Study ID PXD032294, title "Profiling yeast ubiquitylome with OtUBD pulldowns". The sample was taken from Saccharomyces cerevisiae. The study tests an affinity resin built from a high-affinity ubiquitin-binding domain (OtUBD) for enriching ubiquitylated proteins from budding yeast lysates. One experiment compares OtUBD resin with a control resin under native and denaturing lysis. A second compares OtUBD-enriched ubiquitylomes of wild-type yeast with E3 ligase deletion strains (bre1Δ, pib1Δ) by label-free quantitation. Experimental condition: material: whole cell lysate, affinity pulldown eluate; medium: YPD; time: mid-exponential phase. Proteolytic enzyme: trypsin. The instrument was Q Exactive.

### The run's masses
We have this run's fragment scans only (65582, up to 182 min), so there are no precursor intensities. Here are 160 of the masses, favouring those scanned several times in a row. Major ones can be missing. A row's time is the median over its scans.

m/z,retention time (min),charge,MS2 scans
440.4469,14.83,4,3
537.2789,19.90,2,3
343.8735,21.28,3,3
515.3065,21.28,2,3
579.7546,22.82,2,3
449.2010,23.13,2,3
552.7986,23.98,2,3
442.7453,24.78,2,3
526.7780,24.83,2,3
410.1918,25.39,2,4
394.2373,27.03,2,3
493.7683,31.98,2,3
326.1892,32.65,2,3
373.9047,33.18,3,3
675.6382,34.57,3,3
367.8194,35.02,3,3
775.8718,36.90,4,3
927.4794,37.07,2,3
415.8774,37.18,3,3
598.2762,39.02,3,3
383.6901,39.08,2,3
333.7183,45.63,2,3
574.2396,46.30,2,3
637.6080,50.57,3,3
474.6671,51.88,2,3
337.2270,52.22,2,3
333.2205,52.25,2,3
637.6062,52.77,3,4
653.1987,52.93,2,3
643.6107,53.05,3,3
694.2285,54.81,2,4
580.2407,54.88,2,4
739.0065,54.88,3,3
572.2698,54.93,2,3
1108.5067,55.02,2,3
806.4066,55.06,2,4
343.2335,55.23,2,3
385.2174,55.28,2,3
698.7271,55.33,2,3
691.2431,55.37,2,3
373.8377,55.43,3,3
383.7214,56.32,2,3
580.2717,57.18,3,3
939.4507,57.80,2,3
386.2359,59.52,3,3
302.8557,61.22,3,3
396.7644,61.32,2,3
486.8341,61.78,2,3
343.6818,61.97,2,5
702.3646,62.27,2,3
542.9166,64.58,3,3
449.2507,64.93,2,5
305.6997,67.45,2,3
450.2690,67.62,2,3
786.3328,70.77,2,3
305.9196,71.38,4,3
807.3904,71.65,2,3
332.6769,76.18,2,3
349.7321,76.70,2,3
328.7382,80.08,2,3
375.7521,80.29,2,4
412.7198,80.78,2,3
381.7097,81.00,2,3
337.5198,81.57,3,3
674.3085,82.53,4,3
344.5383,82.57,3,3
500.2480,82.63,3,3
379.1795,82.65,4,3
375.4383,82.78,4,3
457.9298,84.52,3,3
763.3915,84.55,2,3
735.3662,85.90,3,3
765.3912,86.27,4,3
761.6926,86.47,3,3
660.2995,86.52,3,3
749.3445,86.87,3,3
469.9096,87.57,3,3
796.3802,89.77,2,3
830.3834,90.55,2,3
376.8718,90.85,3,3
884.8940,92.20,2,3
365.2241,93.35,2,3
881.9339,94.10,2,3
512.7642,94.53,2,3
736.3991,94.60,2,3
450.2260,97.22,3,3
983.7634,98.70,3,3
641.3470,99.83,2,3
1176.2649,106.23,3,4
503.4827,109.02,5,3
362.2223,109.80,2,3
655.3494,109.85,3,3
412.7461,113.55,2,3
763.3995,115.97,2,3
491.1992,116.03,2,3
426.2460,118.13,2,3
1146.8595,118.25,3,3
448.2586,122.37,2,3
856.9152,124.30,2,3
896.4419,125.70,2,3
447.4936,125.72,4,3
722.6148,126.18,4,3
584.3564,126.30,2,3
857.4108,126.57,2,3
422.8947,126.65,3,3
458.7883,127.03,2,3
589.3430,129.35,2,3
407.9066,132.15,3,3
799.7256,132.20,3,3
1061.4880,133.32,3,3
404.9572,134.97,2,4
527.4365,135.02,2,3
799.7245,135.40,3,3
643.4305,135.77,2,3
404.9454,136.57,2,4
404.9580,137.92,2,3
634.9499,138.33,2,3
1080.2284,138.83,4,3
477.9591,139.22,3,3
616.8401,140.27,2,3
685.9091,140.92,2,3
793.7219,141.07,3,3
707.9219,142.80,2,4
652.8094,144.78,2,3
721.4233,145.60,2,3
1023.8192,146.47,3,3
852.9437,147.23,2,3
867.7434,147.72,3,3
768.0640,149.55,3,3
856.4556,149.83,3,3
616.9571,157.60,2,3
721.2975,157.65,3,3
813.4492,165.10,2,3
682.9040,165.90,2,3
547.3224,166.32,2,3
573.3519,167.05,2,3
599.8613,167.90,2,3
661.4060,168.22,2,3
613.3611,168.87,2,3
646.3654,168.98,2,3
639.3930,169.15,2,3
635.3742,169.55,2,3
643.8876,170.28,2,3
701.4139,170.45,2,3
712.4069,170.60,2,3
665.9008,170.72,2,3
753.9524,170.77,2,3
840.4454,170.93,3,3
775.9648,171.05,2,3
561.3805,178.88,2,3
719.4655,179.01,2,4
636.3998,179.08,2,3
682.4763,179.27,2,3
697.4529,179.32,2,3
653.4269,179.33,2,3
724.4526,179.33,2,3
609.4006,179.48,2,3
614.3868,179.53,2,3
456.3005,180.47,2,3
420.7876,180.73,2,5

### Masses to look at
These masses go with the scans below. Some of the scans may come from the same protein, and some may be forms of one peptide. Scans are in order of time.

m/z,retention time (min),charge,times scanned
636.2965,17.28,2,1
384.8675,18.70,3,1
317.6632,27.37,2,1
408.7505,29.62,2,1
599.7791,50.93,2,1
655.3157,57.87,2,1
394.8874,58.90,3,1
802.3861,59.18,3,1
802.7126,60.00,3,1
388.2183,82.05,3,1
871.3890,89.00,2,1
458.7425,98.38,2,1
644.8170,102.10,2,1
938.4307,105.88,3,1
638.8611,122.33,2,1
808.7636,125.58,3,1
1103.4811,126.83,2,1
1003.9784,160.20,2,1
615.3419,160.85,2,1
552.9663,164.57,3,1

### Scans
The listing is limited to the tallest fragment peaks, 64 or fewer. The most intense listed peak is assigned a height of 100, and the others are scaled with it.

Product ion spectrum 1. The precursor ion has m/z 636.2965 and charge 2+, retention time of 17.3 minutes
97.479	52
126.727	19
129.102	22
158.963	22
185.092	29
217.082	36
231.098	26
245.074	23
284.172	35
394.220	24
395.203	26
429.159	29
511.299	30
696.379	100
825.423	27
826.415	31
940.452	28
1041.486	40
Proposed sequence: ETTDEGQVQHK (very high)
Peak annotations: [(696.38, "y6"), (217.08, "internal-TD"), (284.17, "y2"), (511.30, "y4"), (429.16, "b4-18"), (940.45, "y8"), (825.42, "y7"), (231.10, "b2"), (395.20, "y3-17"), (394.22, "y3-18"), (129.10, "y1-18")]

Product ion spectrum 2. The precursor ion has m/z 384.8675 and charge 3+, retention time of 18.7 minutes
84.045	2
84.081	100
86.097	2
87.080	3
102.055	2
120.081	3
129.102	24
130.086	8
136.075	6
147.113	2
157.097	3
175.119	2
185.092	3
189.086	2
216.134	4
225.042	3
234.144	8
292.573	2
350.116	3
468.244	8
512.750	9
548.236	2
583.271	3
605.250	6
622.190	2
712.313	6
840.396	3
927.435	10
Proposed sequence: KPSKEDSFSK (very high)
Peak annotations: [(84.08, "immonium K-17"), (129.10, "y1-18"), (927.44, "y8"), (512.75, "y9(2+)"), (234.14, "y2"), (468.24, "y4"), (130.09, "y1-17"), (712.31, "y6"), (216.13, "y2-18"), (157.10, "b3(2+)"), (120.08, "immonium F"), (583.27, "y5"), (102.06, "immonium E"), (147.11, "y1"), (84.05, "immonium E-18")]

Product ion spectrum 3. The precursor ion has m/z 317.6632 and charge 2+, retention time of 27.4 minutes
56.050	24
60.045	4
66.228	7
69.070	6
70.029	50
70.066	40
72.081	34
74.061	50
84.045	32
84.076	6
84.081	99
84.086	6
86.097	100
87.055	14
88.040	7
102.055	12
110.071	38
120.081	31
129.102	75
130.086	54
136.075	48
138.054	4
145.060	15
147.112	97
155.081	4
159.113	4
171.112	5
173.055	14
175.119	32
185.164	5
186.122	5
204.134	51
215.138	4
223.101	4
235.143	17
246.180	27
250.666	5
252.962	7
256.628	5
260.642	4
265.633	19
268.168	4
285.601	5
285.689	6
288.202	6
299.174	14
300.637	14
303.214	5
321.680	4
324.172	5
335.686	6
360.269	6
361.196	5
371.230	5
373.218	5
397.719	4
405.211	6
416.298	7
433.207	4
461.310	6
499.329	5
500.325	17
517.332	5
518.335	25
Proposed sequence: unknown

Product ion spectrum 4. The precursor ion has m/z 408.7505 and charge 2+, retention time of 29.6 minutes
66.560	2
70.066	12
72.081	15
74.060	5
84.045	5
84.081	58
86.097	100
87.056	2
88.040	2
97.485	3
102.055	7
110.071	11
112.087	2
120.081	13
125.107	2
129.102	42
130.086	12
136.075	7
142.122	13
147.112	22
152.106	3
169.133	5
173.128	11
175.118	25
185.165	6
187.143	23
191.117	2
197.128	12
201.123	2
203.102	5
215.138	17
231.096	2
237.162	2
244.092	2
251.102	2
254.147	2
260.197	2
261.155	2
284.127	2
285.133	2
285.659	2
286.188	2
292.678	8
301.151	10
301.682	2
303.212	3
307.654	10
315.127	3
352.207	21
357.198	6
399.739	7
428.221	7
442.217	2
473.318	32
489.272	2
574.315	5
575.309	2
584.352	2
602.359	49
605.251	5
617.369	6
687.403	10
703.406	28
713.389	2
Proposed sequence: LTEGLKR (high)
Peak annotations: [(86.10, "immonium L/I"), (84.08, "immonium K-17"), (602.36, "y5"), (473.32, "y4"), (703.41, "y6"), (175.12, "y1"), (187.14, "a2"), (352.21, "y6(2+)"), (215.14, "b2"), (197.13, "b2-18"), (292.68, "y5-18(2+)"), (399.74, "precursor-18(2+)"), (102.06, "immonium E"), (84.05, "immonium E-18"), (74.06, "immonium T"), (203.10, "internal-TE-28"), (303.21, "y2"), (112.09, "immonium R-17"), (301.68, "y5(2+)"), (237.16, "y4(2+)"), (231.10, "internal-TE"), (584.35, "y5-18"), (286.19, "y2-17")]

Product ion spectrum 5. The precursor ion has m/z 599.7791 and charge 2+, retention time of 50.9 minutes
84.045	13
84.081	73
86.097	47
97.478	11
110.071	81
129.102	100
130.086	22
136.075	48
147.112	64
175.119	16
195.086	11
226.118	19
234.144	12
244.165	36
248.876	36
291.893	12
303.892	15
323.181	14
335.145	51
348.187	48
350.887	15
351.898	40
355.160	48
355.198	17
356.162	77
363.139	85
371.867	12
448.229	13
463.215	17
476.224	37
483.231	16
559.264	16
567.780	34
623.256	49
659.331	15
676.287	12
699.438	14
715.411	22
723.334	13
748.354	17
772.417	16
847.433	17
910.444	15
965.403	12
Proposed sequence: KQSMFNNDSK (low)
Peak annotations: [(129.10, "y1-18"), (84.08, "immonium K-17"), (147.11, "y1"), (130.09, "y1-17"), (463.22, "y4"), (84.05, "immonium Q-17"), (965.40, "b8"), (234.14, "y2")]

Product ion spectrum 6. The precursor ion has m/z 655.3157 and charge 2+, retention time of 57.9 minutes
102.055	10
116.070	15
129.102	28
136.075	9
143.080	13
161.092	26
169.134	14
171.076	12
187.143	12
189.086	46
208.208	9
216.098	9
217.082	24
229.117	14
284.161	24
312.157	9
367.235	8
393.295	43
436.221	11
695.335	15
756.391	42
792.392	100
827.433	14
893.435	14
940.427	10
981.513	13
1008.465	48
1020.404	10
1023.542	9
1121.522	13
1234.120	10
Proposed sequence: STLDTPSATMSAK (very high)
Peak annotations: [(792.39, "y8"), (1008.47, "y10"), (189.09, "b2"), (129.10, "y1-18"), (161.09, "a2"), (284.16, "b3-18"), (217.08, "internal-DT"), (695.34, "y7"), (893.44, "y9"), (229.12, "internal-LD"), (171.08, "b2-18"), (436.22, "y4")]

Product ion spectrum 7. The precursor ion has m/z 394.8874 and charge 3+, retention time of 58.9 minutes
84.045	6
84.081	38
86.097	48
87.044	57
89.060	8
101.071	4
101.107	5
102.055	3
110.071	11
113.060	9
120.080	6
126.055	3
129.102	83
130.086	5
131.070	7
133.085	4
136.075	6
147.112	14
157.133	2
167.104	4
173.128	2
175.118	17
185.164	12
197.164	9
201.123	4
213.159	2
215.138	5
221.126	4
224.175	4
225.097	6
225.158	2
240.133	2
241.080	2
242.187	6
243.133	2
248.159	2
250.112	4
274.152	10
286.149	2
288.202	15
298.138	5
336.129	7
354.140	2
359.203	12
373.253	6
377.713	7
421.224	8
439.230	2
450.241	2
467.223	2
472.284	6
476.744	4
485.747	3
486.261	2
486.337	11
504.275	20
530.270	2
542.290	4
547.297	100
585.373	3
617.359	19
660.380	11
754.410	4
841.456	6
Proposed sequence: VLESHISEIR (very high)
Peak annotations: [(86.10, "immonium L/I"), (504.28, "y4"), (617.36, "y5"), (175.12, "y1"), (288.20, "y2"), (185.16, "a2"), (110.07, "immonium H"), (421.22, "y7(2+)"), (336.13, "internal-ESH-18"), (377.71, "y6(2+)"), (841.46, "y7"), (84.05, "immonium E-18"), (476.74, "y8-18(2+)"), (542.29, "y9(2+)"), (754.41, "y6"), (102.06, "immonium E"), (485.75, "y8(2+)"), (354.14, "internal-ESH"), (467.22, "internal-LESH"), (486.26, "y4-18"), (213.16, "b2")]

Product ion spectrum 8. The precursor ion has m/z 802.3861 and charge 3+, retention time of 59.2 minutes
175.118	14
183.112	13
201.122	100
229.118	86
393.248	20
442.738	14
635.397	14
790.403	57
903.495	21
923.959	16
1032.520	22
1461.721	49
Proposed sequence: VEENSTNGLTAEQELGSNKQEK (high)
Peak annotations: [(201.12, "a2"), (229.12, "b2"), (790.40, "y7"), (1461.72, "y13"), (1032.52, "y9"), (903.50, "y8"), (923.96, "y17(2+)")]

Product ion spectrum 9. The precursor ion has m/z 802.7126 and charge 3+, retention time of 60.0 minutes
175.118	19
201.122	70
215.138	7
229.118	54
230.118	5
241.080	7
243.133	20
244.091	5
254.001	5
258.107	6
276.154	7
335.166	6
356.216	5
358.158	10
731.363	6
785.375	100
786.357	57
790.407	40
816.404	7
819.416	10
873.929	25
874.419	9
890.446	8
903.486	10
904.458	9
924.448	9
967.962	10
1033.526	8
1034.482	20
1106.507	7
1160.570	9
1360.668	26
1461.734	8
Relative to scan 8, this peptide measures about 0.98 Da heavier. The peaks in common include scan 8's b2, y7, y8 and y13. Shifted by that mass, divided by the ion's charge: that scan's y17(2+) to 924.45.
Proposed sequence: VEENSTN(deam)GLTAEQELGSNKQEK (very high)
Peak annotations: [(201.12, "a2"), (229.12, "b2"), (790.41, "y7"), (1360.67, "y12"), (873.93, "y16(2+)"), (243.13, "internal-EL"), (358.16, "b3"), (903.49, "y8"), (967.96, "y18(2+)"), (1160.57, "y10"), (924.45, "y17(2+)"), (1461.73, "y13"), (816.40, "y15(2+)"), (276.15, "y2"), (215.14, "internal-LT"), (258.11, "internal-EQ"), (731.36, "y13(2+)"), (244.09, "internal-EN")]

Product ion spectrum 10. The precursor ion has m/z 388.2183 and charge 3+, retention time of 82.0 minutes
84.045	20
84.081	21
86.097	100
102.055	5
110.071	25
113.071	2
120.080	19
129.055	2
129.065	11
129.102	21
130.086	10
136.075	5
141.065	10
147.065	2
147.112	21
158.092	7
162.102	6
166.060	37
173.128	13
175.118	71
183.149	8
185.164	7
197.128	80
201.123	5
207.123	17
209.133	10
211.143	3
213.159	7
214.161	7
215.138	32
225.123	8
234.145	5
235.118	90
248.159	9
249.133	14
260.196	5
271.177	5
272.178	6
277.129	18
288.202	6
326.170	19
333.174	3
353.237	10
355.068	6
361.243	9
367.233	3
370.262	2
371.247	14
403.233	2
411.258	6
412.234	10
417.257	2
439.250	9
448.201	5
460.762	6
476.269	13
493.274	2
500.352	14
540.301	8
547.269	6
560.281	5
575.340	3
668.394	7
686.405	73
Proposed sequence: ELPHPIDLTK (high)
Peak annotations: [(86.10, "immonium L/I"), (686.41, "y6"), (215.14, "a2"), (110.07, "immonium H"), (147.11, "y1"), (84.08, "immonium K-17"), (129.10, "y1-18"), (84.05, "immonium E-18"), (326.17, "internal-PID"), (476.27, "y4"), (412.23, "y7(2+)"), (130.09, "y1-17"), (361.24, "y3"), (439.25, "internal-PIDL"), (248.16, "y2"), (540.30, "internal-PIDLT"), (225.12, "b2-18"), (668.39, "y6-18"), (460.76, "y8(2+)"), (102.06, "a1"), (560.28, "internal-PHPID"), (403.23, "y7-18(2+)")]

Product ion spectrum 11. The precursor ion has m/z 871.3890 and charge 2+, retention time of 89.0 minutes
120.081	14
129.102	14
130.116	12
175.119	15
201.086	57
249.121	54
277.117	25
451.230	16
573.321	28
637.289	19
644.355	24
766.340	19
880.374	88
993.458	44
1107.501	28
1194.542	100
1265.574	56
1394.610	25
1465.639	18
Proposed sequence: EFAEASNINEGEFER (very high)
Peak annotations: [(1194.54, "y10"), (880.37, "y7"), (201.09, "internal-AE"), (1265.57, "y11"), (249.12, "a2"), (993.46, "y8"), (1107.50, "y9"), (1394.61, "y12"), (277.12, "b2"), (766.34, "y6"), (637.29, "y5"), (1465.64, "y13"), (451.23, "y3"), (175.12, "y1"), (120.08, "immonium F")]

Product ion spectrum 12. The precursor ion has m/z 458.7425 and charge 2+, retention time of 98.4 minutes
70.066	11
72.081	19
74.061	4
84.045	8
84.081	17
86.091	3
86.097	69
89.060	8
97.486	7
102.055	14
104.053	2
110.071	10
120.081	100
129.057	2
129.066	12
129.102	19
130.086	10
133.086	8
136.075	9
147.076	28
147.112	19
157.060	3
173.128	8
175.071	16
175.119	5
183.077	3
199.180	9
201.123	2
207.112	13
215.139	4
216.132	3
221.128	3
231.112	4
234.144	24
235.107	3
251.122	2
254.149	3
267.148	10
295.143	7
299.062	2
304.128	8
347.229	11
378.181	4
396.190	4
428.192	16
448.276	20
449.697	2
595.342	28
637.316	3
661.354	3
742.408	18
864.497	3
Proposed sequence: SSFFTLSK (very high)
Peak annotations: [(120.08, "immonium F"), (86.10, "immonium L/I"), (595.34, "y5"), (147.08, "a2"), (234.14, "y2"), (448.28, "y4"), (129.10, "y1-18"), (147.11, "y1"), (742.41, "y6"), (84.08, "immonium K-17"), (175.07, "b2"), (207.11, "internal-SF-28"), (347.23, "y3"), (130.09, "y1-17"), (267.15, "internal-FF-28"), (173.13, "internal-LS-28"), (304.13, "b3-18"), (295.14, "internal-FF"), (378.18, "internal-FFT-18"), (74.06, "immonium T"), (215.14, "internal-TL"), (396.19, "internal-FFT"), (157.06, "b2-18"), (235.11, "internal-SF"), (216.13, "y2-18"), (201.12, "internal-LS")]

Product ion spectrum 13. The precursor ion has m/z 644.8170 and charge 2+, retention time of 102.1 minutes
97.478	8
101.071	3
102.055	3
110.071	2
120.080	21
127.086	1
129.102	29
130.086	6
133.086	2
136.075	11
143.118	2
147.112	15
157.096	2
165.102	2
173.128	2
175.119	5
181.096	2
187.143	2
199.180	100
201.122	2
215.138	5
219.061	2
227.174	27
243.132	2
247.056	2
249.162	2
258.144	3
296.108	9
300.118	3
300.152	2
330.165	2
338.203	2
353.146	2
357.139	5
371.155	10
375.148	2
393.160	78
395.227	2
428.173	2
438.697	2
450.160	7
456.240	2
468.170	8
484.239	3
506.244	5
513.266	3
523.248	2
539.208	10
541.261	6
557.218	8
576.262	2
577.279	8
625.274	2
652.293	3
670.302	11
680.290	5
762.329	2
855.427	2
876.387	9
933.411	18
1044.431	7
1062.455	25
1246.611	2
Proposed sequence: LIEGPSDAIPC(mmts)K (very high)
Peak annotations: [(199.18, "a2"), (393.16, "y3"), (129.10, "y1-18"), (227.17, "b2"), (1062.46, "y10"), (933.41, "y9"), (147.11, "y1"), (371.16, "internal-EGPS"), (296.11, "y2"), (876.39, "y8"), (577.28, "y5"), (130.09, "y1-17"), (506.24, "y4"), (357.14, "internal-GPSD"), (215.14, "internal-IE-28"), (102.06, "immonium E"), (484.24, "internal-PSDAI"), (300.12, "internal-PSD"), (243.13, "internal-IE"), (247.06, "internal-PC(mmts)"), (438.70, "y8(2+)"), (375.15, "y3-18"), (395.23, "b4-18"), (338.20, "b3-18"), (219.06, "internal-PC(mmts)-28"), (300.15, "internal-IEG")]

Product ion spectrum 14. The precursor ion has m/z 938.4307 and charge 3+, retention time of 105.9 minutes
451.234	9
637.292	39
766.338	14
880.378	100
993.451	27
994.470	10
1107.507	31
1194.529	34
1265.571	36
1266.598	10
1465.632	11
Relative to scan 11, the neutral mass is about 1071.51 Da heavier. The peaks in common include that scan's y5, y6, y7, y8, y9, y10, y11 and y13.
Proposed sequence: VGEPTTEETKEFAEASNINEGEFER (high)
Peak annotations: [(880.38, "y7"), (637.29, "y5"), (1265.57, "y11"), (1194.53, "y10"), (1107.51, "y9"), (993.45, "y8"), (766.34, "y6"), (1465.63, "y13"), (451.23, "y3")]

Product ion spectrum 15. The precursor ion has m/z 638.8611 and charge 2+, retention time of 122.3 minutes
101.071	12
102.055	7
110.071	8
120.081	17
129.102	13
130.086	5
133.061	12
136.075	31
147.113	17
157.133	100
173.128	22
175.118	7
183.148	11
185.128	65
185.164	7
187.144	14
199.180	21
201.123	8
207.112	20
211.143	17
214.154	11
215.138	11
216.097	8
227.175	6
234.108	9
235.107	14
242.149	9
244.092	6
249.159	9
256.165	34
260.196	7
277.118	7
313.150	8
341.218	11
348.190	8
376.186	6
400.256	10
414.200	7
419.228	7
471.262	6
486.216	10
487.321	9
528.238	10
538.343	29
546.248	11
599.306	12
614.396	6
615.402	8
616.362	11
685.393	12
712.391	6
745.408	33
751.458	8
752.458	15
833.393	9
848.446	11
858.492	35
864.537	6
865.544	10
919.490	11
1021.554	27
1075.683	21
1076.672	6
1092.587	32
Proposed sequence: AIAYIEENLLK (very high)
Peak annotations: [(157.13, "a2"), (185.13, "b2"), (858.49, "y7"), (256.17, "b3"), (745.41, "y6"), (1092.59, "y9"), (136.08, "immonium Y"), (1021.55, "y8"), (199.18, "internal-LL-28"), (207.11, "internal-AY-28"), (147.11, "y1"), (235.11, "internal-AY"), (129.10, "y1-18"), (616.36, "y5"), (341.22, "internal-NLL"), (486.22, "internal-IEEN"), (487.32, "y4"), (348.19, "internal-IAY"), (216.10, "internal-EN-28"), (260.20, "y2"), (419.23, "b4"), (102.06, "immonium E"), (244.09, "internal-EN"), (227.18, "internal-LL"), (130.09, "y1-17")]

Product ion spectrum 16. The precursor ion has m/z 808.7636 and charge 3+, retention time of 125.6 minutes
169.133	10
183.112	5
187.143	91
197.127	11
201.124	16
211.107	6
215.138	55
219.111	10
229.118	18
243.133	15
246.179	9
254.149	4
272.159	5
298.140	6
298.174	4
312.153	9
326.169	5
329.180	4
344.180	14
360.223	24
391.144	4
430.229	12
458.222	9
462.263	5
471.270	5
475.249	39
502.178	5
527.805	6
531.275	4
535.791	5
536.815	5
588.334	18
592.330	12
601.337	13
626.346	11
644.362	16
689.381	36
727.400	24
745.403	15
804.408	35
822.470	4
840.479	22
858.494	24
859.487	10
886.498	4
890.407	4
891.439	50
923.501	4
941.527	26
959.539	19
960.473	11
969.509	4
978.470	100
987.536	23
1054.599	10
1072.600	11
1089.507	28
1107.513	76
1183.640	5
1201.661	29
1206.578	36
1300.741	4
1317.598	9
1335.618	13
Proposed sequence: no peptide assigned

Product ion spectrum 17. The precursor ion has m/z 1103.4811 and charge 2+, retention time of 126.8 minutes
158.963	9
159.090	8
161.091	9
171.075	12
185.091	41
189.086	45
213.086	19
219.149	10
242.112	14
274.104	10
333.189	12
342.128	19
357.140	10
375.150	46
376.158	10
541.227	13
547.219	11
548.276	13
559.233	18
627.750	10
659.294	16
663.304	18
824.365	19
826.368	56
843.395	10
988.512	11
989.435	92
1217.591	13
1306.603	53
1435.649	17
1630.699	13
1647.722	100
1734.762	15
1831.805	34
Proposed sequence: TSADPSPDEGFIYYDNTWK (very high)
Peak annotations: [(1647.72, "y13"), (989.44, "y7"), (826.37, "y6"), (1306.60, "y10"), (375.15, "b4"), (189.09, "b2"), (185.09, "internal-PS"), (1831.81, "y15"), (213.09, "internal-DP"), (824.37, "y13(2+)"), (342.13, "internal-PDE"), (663.30, "y5"), (559.23, "b6"), (1435.65, "y11"), (1734.76, "y14"), (242.11, "b3-18"), (548.28, "y4"), (1630.70, "y13-17"), (541.23, "b6-18"), (171.08, "b2-18"), (333.19, "y2"), (357.14, "b4-18"), (274.10, "internal-SAD"), (161.09, "a2"), (159.09, "immonium W")]

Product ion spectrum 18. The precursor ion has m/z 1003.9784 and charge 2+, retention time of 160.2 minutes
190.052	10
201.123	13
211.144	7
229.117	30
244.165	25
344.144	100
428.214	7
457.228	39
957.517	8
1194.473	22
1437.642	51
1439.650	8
Proposed sequence: DLDLLPTQTLC(mmts)C(mmts)AGGAVPK (high)
Peak annotations: [(344.14, "b3"), (1437.64, "y14"), (457.23, "b4"), (229.12, "b2"), (244.17, "y2"), (201.12, "a2"), (211.14, "internal-LP"), (428.21, "internal-PTQT")]

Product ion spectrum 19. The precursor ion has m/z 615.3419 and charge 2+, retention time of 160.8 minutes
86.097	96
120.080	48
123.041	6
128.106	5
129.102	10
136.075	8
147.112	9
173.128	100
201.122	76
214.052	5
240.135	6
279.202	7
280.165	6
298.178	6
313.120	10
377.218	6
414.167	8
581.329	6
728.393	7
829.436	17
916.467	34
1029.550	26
Proposed sequence: SLLSTFASYLK (very high)
Peak annotations: [(173.13, "a2"), (86.10, "immonium L/I"), (201.12, "b2"), (120.08, "immonium F"), (916.47, "y8"), (1029.55, "y9"), (829.44, "y7"), (129.10, "y1-18"), (147.11, "y1"), (136.08, "immonium Y"), (728.39, "y6"), (581.33, "y5")]

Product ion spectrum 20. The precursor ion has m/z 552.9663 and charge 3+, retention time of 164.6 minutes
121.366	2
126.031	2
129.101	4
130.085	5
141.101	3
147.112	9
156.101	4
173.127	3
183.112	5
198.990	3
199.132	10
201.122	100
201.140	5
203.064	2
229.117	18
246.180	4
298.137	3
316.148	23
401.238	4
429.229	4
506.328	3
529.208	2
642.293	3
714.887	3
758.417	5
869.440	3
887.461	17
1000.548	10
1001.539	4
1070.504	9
Proposed sequence: DILSDLIEHDFLVK (very high)
Peak annotations: [(201.12, "a2"), (316.15, "internal-LSD"), (229.12, "b2"), (887.46, "y7"), (1000.55, "y8"), (147.11, "y1"), (130.09, "y1-17"), (758.42, "y6"), (246.18, "y2"), (129.10, "y1-18"), (401.24, "a4"), (429.23, "b4"), (869.44, "y7-18"), (714.89, "y12(2+)"), (298.14, "internal-LSD-18"), (506.33, "y4"), (203.06, "internal-SD")]

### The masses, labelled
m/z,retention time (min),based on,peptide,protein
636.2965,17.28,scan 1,ETTDEGQVQHK,TSC10
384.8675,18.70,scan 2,KPSKEDSFSK,PEX30
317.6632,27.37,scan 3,unlabelled,-
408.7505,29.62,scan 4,LTEGLKR,ARO8
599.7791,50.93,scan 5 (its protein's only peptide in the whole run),KQSMFNNDSK (uncertain),"CAT8, if the peptide is right (rests on one peptide)"
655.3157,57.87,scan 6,STLDTPSATMSAK,CCL1
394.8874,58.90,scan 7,VLESHISEIR,DSL1
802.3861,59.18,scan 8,VEENSTNGLTAEQELGSNKQEK,PEX30
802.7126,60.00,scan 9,VEENSTN(deam)GLTAEQELGSNKQEK,PEX30
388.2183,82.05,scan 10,ELPHPIDLTK,TAF2
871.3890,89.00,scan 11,EFAEASNINEGEFER,PEX30
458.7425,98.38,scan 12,SSFFTLSK,SST2
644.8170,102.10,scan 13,LIEGPSDAIPC(mmts)K,TSC10
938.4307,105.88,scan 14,VGEPTTEETKEFAEASNINEGEFER,PEX30
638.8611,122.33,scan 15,AIAYIEENLLK,CCL1
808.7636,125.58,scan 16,unlabelled,-
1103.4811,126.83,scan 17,TSADPSPDEGFIYYDNTWK,PEX30
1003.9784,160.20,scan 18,DLDLLPTQTLC(mmts)C(mmts)AGGAVPK,TSC10
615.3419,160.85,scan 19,SLLSTFASYLK,GEA1
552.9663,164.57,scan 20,DILSDLIEHDFLVK,GEA1

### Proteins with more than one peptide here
- Scans 1, 13 and 18: 3 peptides of 3-ketodihydrosphingosine reductase TSC10 (TSC10, P38342). These scans cover residues 62-72, 105-123 and 229-240 of its 320 residues.
- Scans 2, 8, 9, 11, 14 and 17: 5 peptides of Peroxisomal membrane protein PEX30 (PEX30, Q06169). These scans cover residues 366-394, 430-451 and 457-481 of its 523 residues.
- Scans 6 and 15: 2 peptides of Cyclin CCL1 (CCL1, P37366). These scans cover residues 10-22 and 76-86 of its 393 residues.
- Scans 19 and 20: 2 peptides of ARF guanine-nucleotide exchange factor 1 (GEA1, P47102). These scans cover residues 983-993 and 1118-1131 of its 1408 residues.